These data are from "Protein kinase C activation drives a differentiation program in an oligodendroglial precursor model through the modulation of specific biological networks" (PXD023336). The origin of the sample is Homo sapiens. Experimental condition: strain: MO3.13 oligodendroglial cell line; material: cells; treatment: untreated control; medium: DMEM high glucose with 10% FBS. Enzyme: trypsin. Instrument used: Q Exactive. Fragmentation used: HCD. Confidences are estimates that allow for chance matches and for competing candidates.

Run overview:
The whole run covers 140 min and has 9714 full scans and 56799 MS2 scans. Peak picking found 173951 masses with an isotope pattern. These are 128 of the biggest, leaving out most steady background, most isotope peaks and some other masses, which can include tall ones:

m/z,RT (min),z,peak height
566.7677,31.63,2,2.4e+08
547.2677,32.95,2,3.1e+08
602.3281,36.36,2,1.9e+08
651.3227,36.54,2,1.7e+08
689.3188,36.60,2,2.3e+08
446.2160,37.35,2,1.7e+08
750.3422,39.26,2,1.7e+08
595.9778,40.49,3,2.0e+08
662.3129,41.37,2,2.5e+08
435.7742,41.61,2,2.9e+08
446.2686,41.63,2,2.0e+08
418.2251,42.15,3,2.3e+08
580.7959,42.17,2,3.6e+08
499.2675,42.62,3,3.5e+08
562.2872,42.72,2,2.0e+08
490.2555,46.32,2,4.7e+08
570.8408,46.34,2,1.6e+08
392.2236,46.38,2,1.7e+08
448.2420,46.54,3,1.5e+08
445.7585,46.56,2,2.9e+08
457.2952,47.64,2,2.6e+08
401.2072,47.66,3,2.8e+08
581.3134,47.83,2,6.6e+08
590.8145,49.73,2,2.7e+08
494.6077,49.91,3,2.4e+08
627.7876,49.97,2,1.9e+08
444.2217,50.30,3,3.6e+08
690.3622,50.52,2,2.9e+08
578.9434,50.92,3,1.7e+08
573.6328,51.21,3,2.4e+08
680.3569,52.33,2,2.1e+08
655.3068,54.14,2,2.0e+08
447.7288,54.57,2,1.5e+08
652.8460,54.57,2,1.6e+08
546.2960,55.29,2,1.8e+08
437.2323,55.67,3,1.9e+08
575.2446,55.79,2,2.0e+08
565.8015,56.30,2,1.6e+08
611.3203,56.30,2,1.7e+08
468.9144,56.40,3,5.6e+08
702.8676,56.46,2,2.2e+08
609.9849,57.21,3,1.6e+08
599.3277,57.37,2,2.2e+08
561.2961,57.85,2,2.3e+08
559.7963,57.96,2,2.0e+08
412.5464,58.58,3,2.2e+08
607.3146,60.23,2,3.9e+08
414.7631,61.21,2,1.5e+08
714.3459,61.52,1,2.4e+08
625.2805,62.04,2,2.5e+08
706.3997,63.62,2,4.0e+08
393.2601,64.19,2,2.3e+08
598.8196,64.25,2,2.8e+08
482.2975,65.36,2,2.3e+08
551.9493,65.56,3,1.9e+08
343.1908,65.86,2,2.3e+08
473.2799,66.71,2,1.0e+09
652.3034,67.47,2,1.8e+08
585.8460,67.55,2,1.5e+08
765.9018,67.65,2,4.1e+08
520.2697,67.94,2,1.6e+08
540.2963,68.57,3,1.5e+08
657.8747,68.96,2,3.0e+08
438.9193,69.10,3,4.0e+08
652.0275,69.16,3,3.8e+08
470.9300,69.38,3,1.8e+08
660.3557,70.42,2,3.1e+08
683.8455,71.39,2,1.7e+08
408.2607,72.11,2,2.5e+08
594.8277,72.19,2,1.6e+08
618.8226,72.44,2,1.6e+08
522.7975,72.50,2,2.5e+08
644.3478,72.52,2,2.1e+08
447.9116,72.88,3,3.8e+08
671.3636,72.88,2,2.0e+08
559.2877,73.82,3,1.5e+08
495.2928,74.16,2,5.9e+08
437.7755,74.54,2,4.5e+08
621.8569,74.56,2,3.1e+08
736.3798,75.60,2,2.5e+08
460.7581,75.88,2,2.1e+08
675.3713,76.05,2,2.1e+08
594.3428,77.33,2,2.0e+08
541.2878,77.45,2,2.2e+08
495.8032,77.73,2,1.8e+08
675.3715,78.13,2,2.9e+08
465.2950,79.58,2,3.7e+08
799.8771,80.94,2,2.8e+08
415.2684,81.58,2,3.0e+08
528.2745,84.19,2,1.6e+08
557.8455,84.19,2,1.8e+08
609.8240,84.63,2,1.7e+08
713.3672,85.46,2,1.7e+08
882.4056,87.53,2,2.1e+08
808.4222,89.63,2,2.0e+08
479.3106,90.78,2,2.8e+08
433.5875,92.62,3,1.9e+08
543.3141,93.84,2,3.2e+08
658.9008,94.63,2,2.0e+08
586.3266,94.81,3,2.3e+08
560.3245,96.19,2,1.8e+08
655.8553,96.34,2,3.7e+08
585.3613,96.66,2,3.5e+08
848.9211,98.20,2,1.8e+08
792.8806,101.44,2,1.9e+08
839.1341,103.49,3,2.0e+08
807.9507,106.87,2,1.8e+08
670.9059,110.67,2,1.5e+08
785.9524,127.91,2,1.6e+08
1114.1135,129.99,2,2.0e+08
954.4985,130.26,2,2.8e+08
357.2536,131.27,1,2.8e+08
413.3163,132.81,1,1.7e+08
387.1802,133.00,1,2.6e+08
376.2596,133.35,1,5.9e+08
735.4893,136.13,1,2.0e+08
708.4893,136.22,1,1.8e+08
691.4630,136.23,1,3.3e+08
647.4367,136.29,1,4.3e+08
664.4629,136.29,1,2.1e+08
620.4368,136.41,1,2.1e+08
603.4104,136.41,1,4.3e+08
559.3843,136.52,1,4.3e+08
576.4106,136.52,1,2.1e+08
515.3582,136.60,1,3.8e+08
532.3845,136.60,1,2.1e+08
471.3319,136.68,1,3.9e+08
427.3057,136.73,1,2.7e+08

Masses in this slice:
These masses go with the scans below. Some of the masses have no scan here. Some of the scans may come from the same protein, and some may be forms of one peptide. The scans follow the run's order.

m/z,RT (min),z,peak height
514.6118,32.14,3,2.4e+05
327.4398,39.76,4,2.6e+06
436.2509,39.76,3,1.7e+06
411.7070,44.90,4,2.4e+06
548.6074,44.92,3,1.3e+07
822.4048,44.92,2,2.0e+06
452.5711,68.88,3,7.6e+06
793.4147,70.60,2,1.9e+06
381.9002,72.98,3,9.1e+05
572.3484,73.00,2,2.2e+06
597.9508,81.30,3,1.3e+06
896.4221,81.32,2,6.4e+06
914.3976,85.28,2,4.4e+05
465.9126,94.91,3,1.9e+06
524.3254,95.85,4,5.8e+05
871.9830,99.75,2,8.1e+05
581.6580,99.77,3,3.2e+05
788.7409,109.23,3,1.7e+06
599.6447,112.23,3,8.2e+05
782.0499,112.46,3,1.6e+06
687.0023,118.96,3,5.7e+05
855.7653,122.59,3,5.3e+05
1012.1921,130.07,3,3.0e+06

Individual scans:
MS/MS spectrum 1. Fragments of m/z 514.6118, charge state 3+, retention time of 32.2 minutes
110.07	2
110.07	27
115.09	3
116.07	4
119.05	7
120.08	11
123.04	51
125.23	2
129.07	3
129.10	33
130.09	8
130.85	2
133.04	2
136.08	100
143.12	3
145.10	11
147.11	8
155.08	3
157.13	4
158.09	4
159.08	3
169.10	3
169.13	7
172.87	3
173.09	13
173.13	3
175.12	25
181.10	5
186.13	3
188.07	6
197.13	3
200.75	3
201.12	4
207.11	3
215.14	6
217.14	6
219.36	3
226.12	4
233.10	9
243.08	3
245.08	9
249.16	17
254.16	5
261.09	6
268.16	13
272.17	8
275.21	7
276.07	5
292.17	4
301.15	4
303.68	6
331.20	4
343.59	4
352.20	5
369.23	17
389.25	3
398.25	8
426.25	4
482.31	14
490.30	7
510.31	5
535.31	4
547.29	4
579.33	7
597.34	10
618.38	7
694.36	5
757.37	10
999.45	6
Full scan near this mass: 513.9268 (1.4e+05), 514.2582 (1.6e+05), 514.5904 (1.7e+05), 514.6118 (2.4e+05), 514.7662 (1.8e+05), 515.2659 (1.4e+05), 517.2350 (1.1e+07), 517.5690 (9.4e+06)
Peak identities: 175.12: y1 +R, 579.33: y4 +QIY, 694.36: y5 +D, 398.25: b3 +RLQ, 535.31: b4 +H, 268.16: b4++, 303.68: b5++ +A, 158.09: y1-NH3, 110.07: immonium H, 136.08: immonium Y
Top hit: RLQHALEDQIYR
Match probability: 99%
Could also be: none
Protein: Nonsense-mediated mRNA decay factor SMG8 (SMG8, Q8ND04)
Probably mixed in: TAVC(+57.02)DIPPR, 2+, precursor 514.76. Ions: 173.09: b2, 272.17: y2, 369.23: y3, 482.31: y4, 597.34: y5, 757.37: y6

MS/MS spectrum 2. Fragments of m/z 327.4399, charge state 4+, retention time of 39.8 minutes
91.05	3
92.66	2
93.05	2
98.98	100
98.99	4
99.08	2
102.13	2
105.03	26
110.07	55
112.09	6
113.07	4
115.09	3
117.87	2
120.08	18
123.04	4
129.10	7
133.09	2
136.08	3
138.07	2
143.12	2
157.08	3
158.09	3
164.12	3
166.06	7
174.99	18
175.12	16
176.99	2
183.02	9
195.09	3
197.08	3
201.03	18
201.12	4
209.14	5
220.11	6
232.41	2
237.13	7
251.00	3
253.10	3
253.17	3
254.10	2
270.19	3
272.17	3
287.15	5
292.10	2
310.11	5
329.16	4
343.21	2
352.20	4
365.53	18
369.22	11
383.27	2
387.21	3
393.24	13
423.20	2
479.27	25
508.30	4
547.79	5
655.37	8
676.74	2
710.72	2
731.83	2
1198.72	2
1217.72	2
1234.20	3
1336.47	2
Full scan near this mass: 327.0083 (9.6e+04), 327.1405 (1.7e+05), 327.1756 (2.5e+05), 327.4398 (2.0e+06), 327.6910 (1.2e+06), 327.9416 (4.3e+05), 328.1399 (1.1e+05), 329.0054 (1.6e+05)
Peak identities: 175.12: y1 +R, 272.17: y2 +P, 369.22: y3 +P, 393.24: y6++ +IFR, 479.27: y8++ +GD, 547.79: y9++ +H, 365.53: y9+++, 158.09: y1-NH3, 352.20: y3-NH3, 508.30: y4-NH3, 655.37: y5-NH3, 310.11: int HGD, 423.20: int HGDI, 110.07: immonium H, 112.09: immonium R-NH3, 120.08: immonium F
Top hit: LVHGDIFRPPR
Match probability: 99%
Could also be: none
Protein: Transmembrane 9 superfamily member 2 (TM9SF2, Q99805)

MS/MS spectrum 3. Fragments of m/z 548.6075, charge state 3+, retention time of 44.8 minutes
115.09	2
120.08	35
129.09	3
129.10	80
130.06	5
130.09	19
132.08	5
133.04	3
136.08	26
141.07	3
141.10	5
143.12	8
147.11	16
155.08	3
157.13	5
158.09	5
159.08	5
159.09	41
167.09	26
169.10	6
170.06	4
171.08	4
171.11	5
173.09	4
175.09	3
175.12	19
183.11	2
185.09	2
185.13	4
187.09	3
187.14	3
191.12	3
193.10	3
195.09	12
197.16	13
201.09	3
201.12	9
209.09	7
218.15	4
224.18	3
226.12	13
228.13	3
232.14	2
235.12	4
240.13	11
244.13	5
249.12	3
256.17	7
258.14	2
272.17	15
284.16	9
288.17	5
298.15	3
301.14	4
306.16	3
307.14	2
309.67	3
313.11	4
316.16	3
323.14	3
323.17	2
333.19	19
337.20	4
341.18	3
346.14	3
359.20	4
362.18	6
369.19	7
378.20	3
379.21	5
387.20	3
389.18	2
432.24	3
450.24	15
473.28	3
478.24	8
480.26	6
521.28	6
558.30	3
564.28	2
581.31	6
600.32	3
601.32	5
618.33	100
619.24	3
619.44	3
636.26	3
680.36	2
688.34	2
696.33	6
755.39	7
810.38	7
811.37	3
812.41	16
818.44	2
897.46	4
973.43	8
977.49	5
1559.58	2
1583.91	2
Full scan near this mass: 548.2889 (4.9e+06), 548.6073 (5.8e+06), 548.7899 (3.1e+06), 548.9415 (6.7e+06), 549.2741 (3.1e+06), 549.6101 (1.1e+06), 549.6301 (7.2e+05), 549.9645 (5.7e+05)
Peak identities: 147.11: y1 +K, 333.19: y2 +W, 480.26: y3 +F, 581.31: y4 +T, 696.33: y5 +D, 810.38: y6 +N, 973.43: y7 +Y, 129.10: y1-H2O, 130.09: y1-NH3, 316.16: y2-NH3, 564.28: y4-NH3, 224.18: b2-H2O, 120.08: immonium F, 136.08: immonium Y, 159.09: immonium W
Top hit: KIADDKYNDTFWK
Match probability: 99%
Could also be: none
Protein: Endoplasmin (HSP90B1, P14625)

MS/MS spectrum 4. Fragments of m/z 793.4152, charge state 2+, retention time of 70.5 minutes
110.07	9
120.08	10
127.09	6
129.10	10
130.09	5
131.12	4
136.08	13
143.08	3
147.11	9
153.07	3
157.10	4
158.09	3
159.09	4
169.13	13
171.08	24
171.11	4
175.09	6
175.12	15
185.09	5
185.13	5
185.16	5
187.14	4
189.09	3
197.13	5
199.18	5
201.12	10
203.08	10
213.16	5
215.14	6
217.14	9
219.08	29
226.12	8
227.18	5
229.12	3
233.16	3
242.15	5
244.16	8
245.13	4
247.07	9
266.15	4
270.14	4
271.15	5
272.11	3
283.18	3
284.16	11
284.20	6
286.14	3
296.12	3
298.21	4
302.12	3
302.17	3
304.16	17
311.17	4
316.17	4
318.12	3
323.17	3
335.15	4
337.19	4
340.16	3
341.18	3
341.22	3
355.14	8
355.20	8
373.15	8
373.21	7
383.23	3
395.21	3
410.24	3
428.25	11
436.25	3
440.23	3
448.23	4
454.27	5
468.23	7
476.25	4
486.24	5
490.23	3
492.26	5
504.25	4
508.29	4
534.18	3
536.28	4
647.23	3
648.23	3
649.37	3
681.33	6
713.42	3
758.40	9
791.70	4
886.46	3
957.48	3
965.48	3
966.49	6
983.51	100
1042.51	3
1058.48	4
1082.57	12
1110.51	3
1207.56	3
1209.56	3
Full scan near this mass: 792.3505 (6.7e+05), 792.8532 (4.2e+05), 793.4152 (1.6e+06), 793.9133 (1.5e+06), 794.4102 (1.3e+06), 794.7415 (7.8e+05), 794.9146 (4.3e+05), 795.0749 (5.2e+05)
Peak identities: 175.12: y1 +R, 335.15: y2 +C(+57.02), 448.23: y3 +L, 758.40: y7, 886.46: y8 +Q, 983.51: y9 +P, 492.26: y9++, 1082.57: y10 +V, 203.08: b2 +AM, 504.25: b5 +STL, 158.09: y1-NH3, 318.12: y2-NH3, 966.49: y9-NH3, 272.11: b3-H2O, 373.15: b4-H2O, 486.24: b5-H2O, 175.09: a2, 476.25: a5, 284.16: int STL-H2O, 302.17: int STL, 311.17: int GGPV, 340.16: int PQGG, 536.28: int PQGGPV
Top hit: AMSTLVPQGGPVLC(+57.02)R
Match probability: 99%
Could also be: none
Protein: Metastasis-associated protein MTA2 (MTA2, O94776)

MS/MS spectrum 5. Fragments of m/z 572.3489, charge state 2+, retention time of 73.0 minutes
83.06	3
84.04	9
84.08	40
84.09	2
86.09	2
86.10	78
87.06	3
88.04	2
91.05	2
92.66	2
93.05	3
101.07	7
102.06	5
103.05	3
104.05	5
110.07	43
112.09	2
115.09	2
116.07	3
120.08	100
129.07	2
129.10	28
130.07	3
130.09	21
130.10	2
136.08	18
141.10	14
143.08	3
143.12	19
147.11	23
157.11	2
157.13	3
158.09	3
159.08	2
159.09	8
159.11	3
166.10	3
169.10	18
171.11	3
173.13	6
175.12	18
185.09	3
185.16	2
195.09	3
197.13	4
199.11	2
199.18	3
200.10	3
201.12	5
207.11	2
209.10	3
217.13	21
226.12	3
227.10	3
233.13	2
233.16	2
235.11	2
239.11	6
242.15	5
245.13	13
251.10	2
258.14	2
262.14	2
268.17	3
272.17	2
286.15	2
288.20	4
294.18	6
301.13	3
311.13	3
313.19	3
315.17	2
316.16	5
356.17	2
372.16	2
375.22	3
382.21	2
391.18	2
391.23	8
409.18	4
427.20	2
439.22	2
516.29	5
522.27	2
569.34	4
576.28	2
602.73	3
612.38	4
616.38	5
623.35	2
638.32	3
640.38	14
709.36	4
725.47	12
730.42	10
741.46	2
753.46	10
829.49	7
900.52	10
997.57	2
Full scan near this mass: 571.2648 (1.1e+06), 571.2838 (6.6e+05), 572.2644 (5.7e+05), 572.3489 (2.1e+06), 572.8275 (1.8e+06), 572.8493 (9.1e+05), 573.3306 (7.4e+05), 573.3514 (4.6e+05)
Peak identities: 147.11: y1 +K, 294.18: y2 +F, 391.23: y3 +P, 569.34: b5, 640.38: b6 +A, 753.46: b7 +L, 997.57: b9 +PF, 129.10: y1-H2O, 130.09: y1-NH3, 623.35: b6-NH3, 612.38: a6, 725.47: a7, 84.04: immonium E-H2O, 84.08: immonium K-NH3, 86.10: immonium L/I, 102.06: immonium E, 112.09: immonium R-NH3, 120.08: immonium F
Top hit: RAEVLALPFK
Match probability: 99%
Could also be: none
Protein: Integrator complex subunit 9 (INTS9, Q9NV88)
Probably mixed in: FPAVNSLIQR, 2+, precursor 572.83. Ions: 175.12: y1, 245.13: b2, 316.16: b3, 616.38: y5, 730.42: y6, 829.49: y7, 900.52: y8

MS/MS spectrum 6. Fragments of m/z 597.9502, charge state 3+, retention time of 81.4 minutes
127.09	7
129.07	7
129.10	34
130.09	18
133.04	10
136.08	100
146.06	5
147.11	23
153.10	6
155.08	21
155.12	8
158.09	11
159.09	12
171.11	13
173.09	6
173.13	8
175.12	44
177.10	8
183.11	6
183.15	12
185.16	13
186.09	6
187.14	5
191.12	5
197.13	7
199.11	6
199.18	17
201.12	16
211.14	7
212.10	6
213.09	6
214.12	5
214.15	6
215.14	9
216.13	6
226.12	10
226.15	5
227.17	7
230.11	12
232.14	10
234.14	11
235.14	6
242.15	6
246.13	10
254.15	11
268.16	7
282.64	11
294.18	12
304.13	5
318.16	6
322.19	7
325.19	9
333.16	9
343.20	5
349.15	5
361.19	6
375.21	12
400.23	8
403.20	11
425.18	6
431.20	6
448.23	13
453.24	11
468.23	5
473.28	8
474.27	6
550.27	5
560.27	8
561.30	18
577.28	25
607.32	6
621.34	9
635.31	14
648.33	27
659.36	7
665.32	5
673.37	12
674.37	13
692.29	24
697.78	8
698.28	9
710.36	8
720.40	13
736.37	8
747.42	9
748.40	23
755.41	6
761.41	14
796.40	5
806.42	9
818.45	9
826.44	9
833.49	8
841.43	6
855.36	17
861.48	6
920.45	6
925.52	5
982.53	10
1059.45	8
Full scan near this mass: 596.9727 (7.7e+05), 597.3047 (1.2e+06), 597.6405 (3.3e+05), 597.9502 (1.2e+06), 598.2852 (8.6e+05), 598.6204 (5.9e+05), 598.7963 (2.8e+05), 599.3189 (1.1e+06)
Peak identities: 175.12: y1 +R, 448.23: y3 +C(+57.02)L, 577.28: y4 +E, 692.29: y5 +D, 855.36: y6 +Y, 1059.45: y8 +GF, 242.15: b2 +QI, 343.20: b3 +T, 158.09: y1-NH3, 325.19: b3-H2O, 453.24: b4-H2O, 920.45: b8-NH3, 214.15: a2, 133.04: immonium C(cam), 136.08: immonium Y
Top hit: QITQVYGFYDEC(+57.02)LR
Match probability: 99%
Could also be: none
Protein: Serine/threonine-protein phosphatase 2A catalytic subunit alpha isoform (PPP2CA, P67775) (or a close relative)
Probably mixed in: THPSVVPGSIAFSLPQR, 3+, precursor 598.33. Ions: 400.23: y3, 621.34: b6, 747.42: y6, 818.45: y7

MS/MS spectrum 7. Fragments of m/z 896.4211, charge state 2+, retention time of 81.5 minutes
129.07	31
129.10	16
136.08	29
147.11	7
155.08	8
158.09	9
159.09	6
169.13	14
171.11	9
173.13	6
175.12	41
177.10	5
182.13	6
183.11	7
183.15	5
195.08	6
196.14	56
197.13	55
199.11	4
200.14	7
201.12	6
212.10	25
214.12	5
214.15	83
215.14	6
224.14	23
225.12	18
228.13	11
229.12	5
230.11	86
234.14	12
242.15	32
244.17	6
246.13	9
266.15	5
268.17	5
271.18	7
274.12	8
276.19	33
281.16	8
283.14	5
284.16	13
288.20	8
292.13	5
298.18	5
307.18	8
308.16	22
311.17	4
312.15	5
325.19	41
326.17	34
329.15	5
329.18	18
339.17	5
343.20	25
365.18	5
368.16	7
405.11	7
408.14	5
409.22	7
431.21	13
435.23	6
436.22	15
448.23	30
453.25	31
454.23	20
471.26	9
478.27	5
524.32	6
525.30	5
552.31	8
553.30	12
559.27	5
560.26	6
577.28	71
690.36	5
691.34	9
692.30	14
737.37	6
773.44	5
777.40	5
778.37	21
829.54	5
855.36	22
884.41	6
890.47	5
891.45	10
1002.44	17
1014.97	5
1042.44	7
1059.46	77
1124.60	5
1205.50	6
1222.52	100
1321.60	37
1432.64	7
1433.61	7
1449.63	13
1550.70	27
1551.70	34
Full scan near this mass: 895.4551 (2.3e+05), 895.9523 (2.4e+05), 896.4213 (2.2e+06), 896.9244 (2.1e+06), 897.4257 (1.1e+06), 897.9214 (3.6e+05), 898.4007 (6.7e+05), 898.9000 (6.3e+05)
The same neutral mass as scan 6, in a different charge state and at about the same time. The peaks in common include that scan's b2, b3, y1, y3, y4, y5, y6 and y8.
Peak identities: 175.12: y1 +R, 288.20: y2 +L, 448.23: y3 +C(+57.02), 577.28: y4 +E, 692.30: y5 +D, 855.36: y6 +Y, 1002.44: y7 +F, 1059.46: y8 +G, 1222.52: y9 +Y, 1321.60: y10 +V, 1449.63: y11 +Q, 1550.70: y12 +T, 242.15: b2 +QI, 343.20: b3 +T, 471.26: b4 +Q, 158.09: y1-NH3, 271.18: y2-NH3, 431.21: y3-NH3, 559.27: y4-H2O, 560.26: y4-NH3, 1042.44: y8-NH3, 1205.50: y9-NH3, 224.14: b2-H2O, 225.12: b2-NH3, 325.19: b3-H2O, 326.17: b3-NH3, 453.25: b4-H2O, 454.23: b4-NH3, 552.31: b5-H2O, 553.30: b5-NH3, 214.15: a2, 197.13: int IT-H2O, 200.14: int QV-CO, 212.10: int TQ-H2O, 215.14: int IT, 228.13: int QV, 230.11: int TQ, 246.13: int C(+57.02)L-CO, 274.12: int C(+57.02)L, 311.17: int TQV-H2O, 329.18: int TQV, 368.16: int YGF, 405.11: int DEC(+57.02), 408.14: int YDE, 136.08: immonium Y, 1551.70: y12 13C
Top hit: QITQVYGFYDEC(+57.02)LR
Match probability: 99%
Could also be: none
Protein: Serine/threonine-protein phosphatase 2A catalytic subunit alpha isoform (PPP2CA, P67775) (or a close relative)

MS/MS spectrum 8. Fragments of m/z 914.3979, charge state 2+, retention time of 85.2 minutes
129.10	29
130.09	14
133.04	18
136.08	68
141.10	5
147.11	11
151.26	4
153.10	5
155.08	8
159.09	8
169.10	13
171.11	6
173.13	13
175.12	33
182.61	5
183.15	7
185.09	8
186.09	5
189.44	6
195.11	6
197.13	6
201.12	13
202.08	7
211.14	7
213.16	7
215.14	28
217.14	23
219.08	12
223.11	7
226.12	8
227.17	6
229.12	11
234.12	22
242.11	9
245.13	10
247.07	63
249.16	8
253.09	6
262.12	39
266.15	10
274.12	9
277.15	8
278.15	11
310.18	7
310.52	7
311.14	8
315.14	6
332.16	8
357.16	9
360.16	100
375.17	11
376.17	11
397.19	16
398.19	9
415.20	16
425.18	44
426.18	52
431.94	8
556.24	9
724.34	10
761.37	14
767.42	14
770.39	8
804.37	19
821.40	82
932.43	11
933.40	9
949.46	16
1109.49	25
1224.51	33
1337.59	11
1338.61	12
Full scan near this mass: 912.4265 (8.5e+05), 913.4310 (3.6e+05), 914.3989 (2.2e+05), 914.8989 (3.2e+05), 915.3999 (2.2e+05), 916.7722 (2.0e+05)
Peak identities: 175.12: y1 +R, 724.34: y6, 821.40: y7 +P, 949.46: y8 +Q, 1109.49: y9 +C(+57.02), 1224.51: y10 +D, 1337.59: y11 +I, 247.07: b2 +MD, 360.16: b3 +L, 804.37: y7-NH3, 932.43: y8-NH3, 219.08: a2, 332.16: a3, 141.10: int PA-CO, 169.10: int PA, 195.11: int PP, 201.12: int DL-CO, 217.14: int LM-CO, 226.12: int QP, 229.12: int DL, 245.13: int LM, 266.15: int PPA, 397.19: int PPAM, 133.04: immonium C(cam), 136.08: immonium Y
Top hit: MDLMIDC(+57.02)QPPAMSYR
Match probability: 99%
Could also be: none
Protein: Integrator complex subunit 9 (INTS9, Q9NV88)

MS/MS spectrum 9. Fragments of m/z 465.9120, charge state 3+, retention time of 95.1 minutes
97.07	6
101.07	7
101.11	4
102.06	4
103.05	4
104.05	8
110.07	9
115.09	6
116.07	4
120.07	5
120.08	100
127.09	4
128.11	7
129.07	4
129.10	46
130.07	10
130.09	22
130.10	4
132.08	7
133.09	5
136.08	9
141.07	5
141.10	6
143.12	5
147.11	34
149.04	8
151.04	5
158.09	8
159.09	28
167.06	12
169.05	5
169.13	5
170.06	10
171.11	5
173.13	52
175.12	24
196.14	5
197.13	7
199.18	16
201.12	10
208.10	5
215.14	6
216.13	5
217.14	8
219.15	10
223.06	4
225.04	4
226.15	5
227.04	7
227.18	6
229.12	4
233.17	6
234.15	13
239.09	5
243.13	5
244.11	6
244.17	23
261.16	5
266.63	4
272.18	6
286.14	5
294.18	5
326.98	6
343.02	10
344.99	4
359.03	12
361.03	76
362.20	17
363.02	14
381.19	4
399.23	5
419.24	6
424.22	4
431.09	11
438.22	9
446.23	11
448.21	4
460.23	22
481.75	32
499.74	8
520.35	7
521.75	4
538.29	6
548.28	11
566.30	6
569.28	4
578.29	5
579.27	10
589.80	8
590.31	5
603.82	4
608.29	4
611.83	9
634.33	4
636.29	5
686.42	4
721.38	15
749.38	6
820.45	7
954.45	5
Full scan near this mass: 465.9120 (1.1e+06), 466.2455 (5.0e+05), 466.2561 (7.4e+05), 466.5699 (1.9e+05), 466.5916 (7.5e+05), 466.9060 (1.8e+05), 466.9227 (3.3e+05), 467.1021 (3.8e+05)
Peak identities: 147.11: y1 +K, 234.15: y2 +S, 362.20: y4 +GA, 548.28: y5 +W, 954.45: y9, 201.12: b2 +SI, 579.27: b5 +QLD(+21.98), 636.29: b6 +G, 749.38: b7 +L, 129.10: y1-H2O, 130.09: y1-NH3, 216.13: y2-H2O, 589.80: y11-NH3++, 173.13: a2, 721.38: a7, 460.23: parent-NH3+++, 101.07: immonium Q, 101.11: immonium K, 159.09: immonium W
Top hit: SIQLDGLVWGASK with a sodium ion in place of a proton (+21.982 Da) (unlocalised)
Match probability: 90%
Could also be: none
Protein: Elongation factor 1-delta (EEF1D, P29692)

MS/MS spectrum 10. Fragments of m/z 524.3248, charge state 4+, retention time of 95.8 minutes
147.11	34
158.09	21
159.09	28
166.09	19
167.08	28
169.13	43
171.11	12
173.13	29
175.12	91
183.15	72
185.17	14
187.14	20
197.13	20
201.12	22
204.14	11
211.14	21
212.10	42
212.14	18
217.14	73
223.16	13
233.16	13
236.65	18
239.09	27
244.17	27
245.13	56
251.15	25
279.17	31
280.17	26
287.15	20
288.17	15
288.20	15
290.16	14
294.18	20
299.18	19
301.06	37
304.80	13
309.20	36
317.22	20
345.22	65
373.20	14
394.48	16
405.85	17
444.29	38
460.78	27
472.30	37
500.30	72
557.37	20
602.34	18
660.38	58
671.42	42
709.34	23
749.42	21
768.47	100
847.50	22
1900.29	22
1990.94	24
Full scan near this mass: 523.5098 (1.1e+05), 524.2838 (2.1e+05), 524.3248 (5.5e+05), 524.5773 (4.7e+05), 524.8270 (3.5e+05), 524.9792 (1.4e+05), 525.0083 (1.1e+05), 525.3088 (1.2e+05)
Peak identities: 175.12: y1 +R, 288.20: y2 +I, 345.22: y3 +G, 444.29: y4 +V, 557.37: y5 +L, 671.42: y6 +N, 768.47: y7 +P, 460.78: b8++, 158.09: y1-NH3, 500.30: b9-H2O++, 294.18: int PPV
Top hit: IKENKPLPPVPIPNLVGIR
Match probability: 90%
Could also be: none
Protein: Mannosyl-oligosaccharide 1,2-alpha-mannosidase IB (MAN1A2, O60476)

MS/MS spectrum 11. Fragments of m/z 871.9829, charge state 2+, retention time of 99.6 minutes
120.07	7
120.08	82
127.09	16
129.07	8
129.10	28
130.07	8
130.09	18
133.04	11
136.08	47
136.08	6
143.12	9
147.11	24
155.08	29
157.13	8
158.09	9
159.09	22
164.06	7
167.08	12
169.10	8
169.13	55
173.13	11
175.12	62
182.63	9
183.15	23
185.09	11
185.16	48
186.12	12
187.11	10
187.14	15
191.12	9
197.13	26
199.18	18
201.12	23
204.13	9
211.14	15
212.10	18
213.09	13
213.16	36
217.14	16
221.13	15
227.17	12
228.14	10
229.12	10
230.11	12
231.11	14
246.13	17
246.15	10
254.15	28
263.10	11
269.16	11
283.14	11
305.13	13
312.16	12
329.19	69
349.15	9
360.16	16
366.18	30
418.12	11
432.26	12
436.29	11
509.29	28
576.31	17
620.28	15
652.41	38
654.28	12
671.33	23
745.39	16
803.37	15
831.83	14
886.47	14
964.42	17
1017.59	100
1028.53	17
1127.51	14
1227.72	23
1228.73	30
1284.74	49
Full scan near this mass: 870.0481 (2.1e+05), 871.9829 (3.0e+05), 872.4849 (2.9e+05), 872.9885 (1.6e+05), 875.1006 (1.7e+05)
Peak identities: 175.12: y1 +R, 329.19: y3 +PG, 652.41: y6 +PIL, 432.26: y8++ +PN, 1017.59: y10 +PG, 509.29: y10++, 1227.72: y12 +PL, 1284.74: y13 +G, 263.10: b2 +FD, 360.16: b3 +P, 158.09: y1-NH3, 312.16: y3-NH3, 254.15: int PVG, 366.18: int PGPN, 120.08: immonium F, 1228.73: y12 13C
Top hit: FDPVGPLPGPNPILPGR
Match probability: 99%
Could also be: none
Protein: F-box only protein 7 (FBXO7, Q9Y3I1)

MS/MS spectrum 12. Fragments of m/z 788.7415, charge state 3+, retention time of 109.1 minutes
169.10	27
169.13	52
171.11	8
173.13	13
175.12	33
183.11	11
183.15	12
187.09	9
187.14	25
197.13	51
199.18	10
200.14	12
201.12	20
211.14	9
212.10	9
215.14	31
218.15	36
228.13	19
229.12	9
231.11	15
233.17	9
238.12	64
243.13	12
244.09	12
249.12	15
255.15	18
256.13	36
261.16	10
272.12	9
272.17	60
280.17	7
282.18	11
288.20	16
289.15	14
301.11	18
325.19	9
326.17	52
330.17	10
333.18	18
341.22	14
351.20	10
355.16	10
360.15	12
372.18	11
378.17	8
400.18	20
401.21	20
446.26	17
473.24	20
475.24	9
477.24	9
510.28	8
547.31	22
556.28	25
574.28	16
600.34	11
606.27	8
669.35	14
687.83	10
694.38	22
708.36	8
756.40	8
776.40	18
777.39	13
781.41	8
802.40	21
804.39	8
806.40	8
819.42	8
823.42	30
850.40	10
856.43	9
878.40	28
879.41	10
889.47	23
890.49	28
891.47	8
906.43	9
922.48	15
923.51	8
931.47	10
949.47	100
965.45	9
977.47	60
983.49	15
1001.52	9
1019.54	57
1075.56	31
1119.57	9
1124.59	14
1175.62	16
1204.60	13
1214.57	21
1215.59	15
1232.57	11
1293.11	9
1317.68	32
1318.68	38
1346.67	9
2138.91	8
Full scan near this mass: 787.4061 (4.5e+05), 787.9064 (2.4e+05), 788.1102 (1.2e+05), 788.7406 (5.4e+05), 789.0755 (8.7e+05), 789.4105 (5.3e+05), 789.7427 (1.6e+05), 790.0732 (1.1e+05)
Peak identities: 175.12: y1 +R, 272.17: y2 +P, 401.21: y3 +E, 776.40: y6 +FID, 889.47: y7 +L, 1075.56: y8 +W, 215.14: b2 +TI, 255.15: y2-NH3, 197.13: b2-H2O, 187.14: a2
Top hit: TIYGDLKVGDQVWLFIDEPR
Match probability: 90%
Could also be: none
Protein: Alanine--tRNA ligase, cytoplasmic (AARS1, P49588)

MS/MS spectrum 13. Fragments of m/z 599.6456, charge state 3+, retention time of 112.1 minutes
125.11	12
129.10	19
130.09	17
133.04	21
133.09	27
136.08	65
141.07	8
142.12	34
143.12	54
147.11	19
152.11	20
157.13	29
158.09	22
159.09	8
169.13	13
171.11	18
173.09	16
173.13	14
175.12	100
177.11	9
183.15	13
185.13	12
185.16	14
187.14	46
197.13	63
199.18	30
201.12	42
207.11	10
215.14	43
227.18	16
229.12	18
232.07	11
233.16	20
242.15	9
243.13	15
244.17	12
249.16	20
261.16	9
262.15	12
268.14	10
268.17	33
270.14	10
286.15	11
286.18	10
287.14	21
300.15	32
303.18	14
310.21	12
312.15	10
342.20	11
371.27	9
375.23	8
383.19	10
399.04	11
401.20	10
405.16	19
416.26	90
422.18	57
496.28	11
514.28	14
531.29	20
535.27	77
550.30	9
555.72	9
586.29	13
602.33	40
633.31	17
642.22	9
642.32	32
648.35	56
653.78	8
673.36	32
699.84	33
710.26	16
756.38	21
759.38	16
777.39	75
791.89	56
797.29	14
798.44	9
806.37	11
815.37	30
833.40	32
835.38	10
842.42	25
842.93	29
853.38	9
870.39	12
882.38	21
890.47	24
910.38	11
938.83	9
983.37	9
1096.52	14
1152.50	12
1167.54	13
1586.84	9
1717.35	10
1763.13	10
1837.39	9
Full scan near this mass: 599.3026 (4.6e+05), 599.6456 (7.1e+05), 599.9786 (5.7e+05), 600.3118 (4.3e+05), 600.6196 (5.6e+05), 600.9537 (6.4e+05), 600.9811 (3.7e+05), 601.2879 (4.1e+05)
Peak identities: no assignments
Top hit: not identified

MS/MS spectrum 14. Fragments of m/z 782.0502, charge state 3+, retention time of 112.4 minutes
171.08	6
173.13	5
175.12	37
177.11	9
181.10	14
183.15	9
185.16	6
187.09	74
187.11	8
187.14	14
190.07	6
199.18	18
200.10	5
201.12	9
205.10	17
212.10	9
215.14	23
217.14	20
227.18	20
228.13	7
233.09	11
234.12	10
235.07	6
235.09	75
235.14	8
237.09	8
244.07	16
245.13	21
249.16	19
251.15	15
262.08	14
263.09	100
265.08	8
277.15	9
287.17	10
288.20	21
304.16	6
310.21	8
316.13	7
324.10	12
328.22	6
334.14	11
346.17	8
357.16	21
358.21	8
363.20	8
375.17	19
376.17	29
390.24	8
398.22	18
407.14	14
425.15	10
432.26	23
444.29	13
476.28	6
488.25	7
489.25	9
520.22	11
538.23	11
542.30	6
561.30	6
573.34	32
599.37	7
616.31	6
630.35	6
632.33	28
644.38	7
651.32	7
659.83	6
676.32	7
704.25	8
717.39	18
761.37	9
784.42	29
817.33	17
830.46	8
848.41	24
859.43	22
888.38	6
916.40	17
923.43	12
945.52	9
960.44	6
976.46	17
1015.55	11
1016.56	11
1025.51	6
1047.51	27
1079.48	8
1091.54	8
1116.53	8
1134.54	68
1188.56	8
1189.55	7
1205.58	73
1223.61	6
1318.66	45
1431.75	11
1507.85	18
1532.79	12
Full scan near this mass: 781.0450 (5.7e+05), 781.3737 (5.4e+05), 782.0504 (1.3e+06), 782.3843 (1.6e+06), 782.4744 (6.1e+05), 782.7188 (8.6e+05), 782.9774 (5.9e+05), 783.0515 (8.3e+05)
Peak identities: 175.12: y1 +R, 304.16: y2 +E, 432.26: y3 +K, 561.30: y4 +E, 632.33: y5 +A, 761.37: y6 +E, 848.41: y7 +S, 976.46: y8 +Q, 1047.51: y9 +A, 1134.54: y10 +S, 1205.58: y11 +A, 1318.66: y12 +L, 659.83: y12++, 1431.75: y13 +L, 1532.79: y14 +T, 263.09: b2 +MM, 376.17: b3 +I, 489.25: b4 +L, 1116.53: y10-H2O, 1188.56: y11-NH3, 651.32: y12-NH3++, 235.09: a2, 310.21: int TLL-H2O, 328.22: int TLL, 357.16: int C(+57.02)TL-H2O, 358.21: int MIL, 375.17: int C(+57.02)TL, 390.24: int ILY, 407.14: int YC(+57.02)T-H2O, 425.15: int YC(+57.02)T, 488.25: int C(+57.02)TLL, 538.23: int LYC(+57.02)T
Top hit: MMILYC(+57.02)TLLASAQSEAEKER
Match probability: 99%
Could also be: none
Protein: U5 small nuclear ribonucleoprotein 200 kDa helicase (SNRNP200, O75643)

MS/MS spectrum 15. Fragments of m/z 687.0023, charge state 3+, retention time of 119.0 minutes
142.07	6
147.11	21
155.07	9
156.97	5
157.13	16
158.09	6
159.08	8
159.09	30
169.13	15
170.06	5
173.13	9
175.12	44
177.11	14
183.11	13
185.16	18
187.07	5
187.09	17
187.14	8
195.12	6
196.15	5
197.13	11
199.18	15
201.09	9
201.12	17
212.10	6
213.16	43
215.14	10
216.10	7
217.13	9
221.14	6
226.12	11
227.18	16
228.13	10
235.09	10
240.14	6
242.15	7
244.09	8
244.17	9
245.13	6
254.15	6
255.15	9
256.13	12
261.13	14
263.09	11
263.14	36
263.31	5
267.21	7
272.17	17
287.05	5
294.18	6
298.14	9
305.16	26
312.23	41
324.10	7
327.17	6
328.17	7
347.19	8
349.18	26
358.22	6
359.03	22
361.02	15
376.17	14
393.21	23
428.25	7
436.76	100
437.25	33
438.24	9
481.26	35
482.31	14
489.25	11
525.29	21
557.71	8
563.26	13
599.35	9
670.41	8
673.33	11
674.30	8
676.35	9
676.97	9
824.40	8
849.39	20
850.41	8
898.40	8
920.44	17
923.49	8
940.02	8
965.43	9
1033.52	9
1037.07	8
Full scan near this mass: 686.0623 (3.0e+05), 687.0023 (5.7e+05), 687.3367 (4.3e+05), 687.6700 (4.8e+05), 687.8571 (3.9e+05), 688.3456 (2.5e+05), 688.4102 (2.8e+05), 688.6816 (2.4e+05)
Against scan 14, this peptide measures about 285.14 Da lighter. Shared peaks include scan 14's b2, b3 and b4. Moved by the same mass: that scan's y3 to 147.11 (y1 here), y5 to 347.19 (y3 here), y7 to 563.26 (y5 here), y10 to 849.39 (y8 here), y11 to 920.44 (y9 here).
Peak identities: 147.11: y1 +K, 347.19: y3 +AE, 563.26: y5 +SE, 849.39: y8 +SAQ, 920.44: y9 +A, 1033.52: y10 +L, 263.09: b2 +MM, 376.17: b3 +I, 489.25: b4 +L, 674.30: y6-NH3, 235.09: a2
Top hit: MMILYC(+57.02)TLLASAQSEAEK
Match probability: 90%
Could also be: none
Protein: U5 small nuclear ribonucleoprotein 200 kDa helicase (SNRNP200, O75643)

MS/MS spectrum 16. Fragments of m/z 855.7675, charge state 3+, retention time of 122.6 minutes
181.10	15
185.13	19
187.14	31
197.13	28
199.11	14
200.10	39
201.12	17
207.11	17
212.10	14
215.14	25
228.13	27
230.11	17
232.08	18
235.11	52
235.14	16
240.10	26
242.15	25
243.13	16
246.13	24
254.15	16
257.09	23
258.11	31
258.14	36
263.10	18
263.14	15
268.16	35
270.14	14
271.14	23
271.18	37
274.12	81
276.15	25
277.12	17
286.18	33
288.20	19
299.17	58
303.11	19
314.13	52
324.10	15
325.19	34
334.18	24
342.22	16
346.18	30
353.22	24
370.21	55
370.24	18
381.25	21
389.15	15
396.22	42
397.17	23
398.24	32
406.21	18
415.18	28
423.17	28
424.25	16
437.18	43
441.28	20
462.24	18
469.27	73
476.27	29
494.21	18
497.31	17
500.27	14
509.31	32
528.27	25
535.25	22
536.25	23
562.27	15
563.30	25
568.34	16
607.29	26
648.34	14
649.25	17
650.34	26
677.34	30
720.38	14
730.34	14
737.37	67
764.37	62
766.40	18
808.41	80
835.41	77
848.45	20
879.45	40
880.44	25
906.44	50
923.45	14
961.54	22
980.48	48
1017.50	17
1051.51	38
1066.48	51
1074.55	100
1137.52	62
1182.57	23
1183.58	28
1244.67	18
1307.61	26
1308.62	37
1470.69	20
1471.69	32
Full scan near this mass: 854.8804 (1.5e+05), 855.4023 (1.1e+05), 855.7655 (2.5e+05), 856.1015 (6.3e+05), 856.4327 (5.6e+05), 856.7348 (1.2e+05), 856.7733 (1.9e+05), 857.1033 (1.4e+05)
Peak identities: 288.20: y2 +LR, 677.34: y6, 764.37: y7 +S, 835.41: y8 +A, 906.44: y9 +A, 1066.48: y10 +C(+57.02), 1137.52: y11 +A, 1307.61: y13 +GL, 1470.69: y14 +Y, 1183.58: y23++, 200.10: b3 +AGA, 299.17: b4 +V, 398.24: b5 +V, 469.27: b6 +A, 568.34: b7 +V, 271.18: y2-NH3, 342.22: y3-NH3, 500.27: y5-NH3, 370.24: a5, 441.28: a6, 212.10: int AAS-H2O, 228.13: int GAV, 230.11: int AAS, 242.15: int GLA, 268.16: int AVP, 303.11: int AC(+57.02)A, 314.13: int PTD, 334.18: int LYG, 415.18: int PTDT, 528.27: int PTDTL, 1308.62: y13 13C, 1471.69: y14 13C
Top hit: AGAVVAVPTDTLYGLAC(+57.02)AASC(+57.02)SAALR
Match probability: 99%
Could also be: none
Protein: Threonylcarbamoyl-AMP synthase (YRDC, Q86U90)

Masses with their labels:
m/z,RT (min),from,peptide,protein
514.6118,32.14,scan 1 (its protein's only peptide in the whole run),RLQHALEDQIYR,SMG8 (rests on one peptide)
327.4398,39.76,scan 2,LVHGDIFRPPR,TM9SF2
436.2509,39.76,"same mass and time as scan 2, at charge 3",LVHGDIFRPPR,TM9SF2
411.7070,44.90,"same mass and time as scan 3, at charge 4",KIADDKYNDTFWK,HSP90B1
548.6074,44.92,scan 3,KIADDKYNDTFWK,HSP90B1
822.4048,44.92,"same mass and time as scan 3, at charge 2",KIADDKYNDTFWK,HSP90B1
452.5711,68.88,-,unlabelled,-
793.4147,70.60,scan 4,AMSTLVPQGGPVLC(+57.02)R,MTA2
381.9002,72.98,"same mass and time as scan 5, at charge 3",RAEVLALPFK,INTS9
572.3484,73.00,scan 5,RAEVLALPFK,INTS9
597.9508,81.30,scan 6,QITQVYGFYDEC(+57.02)LR,PPP2CA (or a close relative)
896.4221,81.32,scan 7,QITQVYGFYDEC(+57.02)LR,PPP2CA (or a close relative)
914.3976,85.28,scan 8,MDLMIDC(+57.02)QPPAMSYR,INTS9
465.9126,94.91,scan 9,SIQLDGLVWGASK + a sodium ion in place of a proton (+21.982 Da) (site open),EEF1D
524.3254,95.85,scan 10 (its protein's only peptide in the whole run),IKENKPLPPVPIPNLVGIR,MAN1A2 (rests on one peptide)
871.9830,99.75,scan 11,FDPVGPLPGPNPILPGR,FBXO7
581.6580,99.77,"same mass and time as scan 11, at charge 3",FDPVGPLPGPNPILPGR,FBXO7
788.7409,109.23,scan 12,TIYGDLKVGDQVWLFIDEPR,AARS1
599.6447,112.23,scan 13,unlabelled,-
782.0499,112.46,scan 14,MMILYC(+57.02)TLLASAQSEAEKER,SNRNP200
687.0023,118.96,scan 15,MMILYC(+57.02)TLLASAQSEAEK,SNRNP200
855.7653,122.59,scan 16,AGAVVAVPTDTLYGLAC(+57.02)AASC(+57.02)SAALR,YRDC
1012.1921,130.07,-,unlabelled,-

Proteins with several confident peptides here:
- Scans 5 and 8: 2 peptides of Integrator complex subunit 9 (INTS9, Q9NV88). These scans cover residues 486-510 of its 658 residues.
- Scans 14 and 15: 2 peptides of U5 small nuclear ribonucleoprotein 200 kDa helicase (SNRNP200, O75643). These scans cover residues 326-345 of its 2136 residues.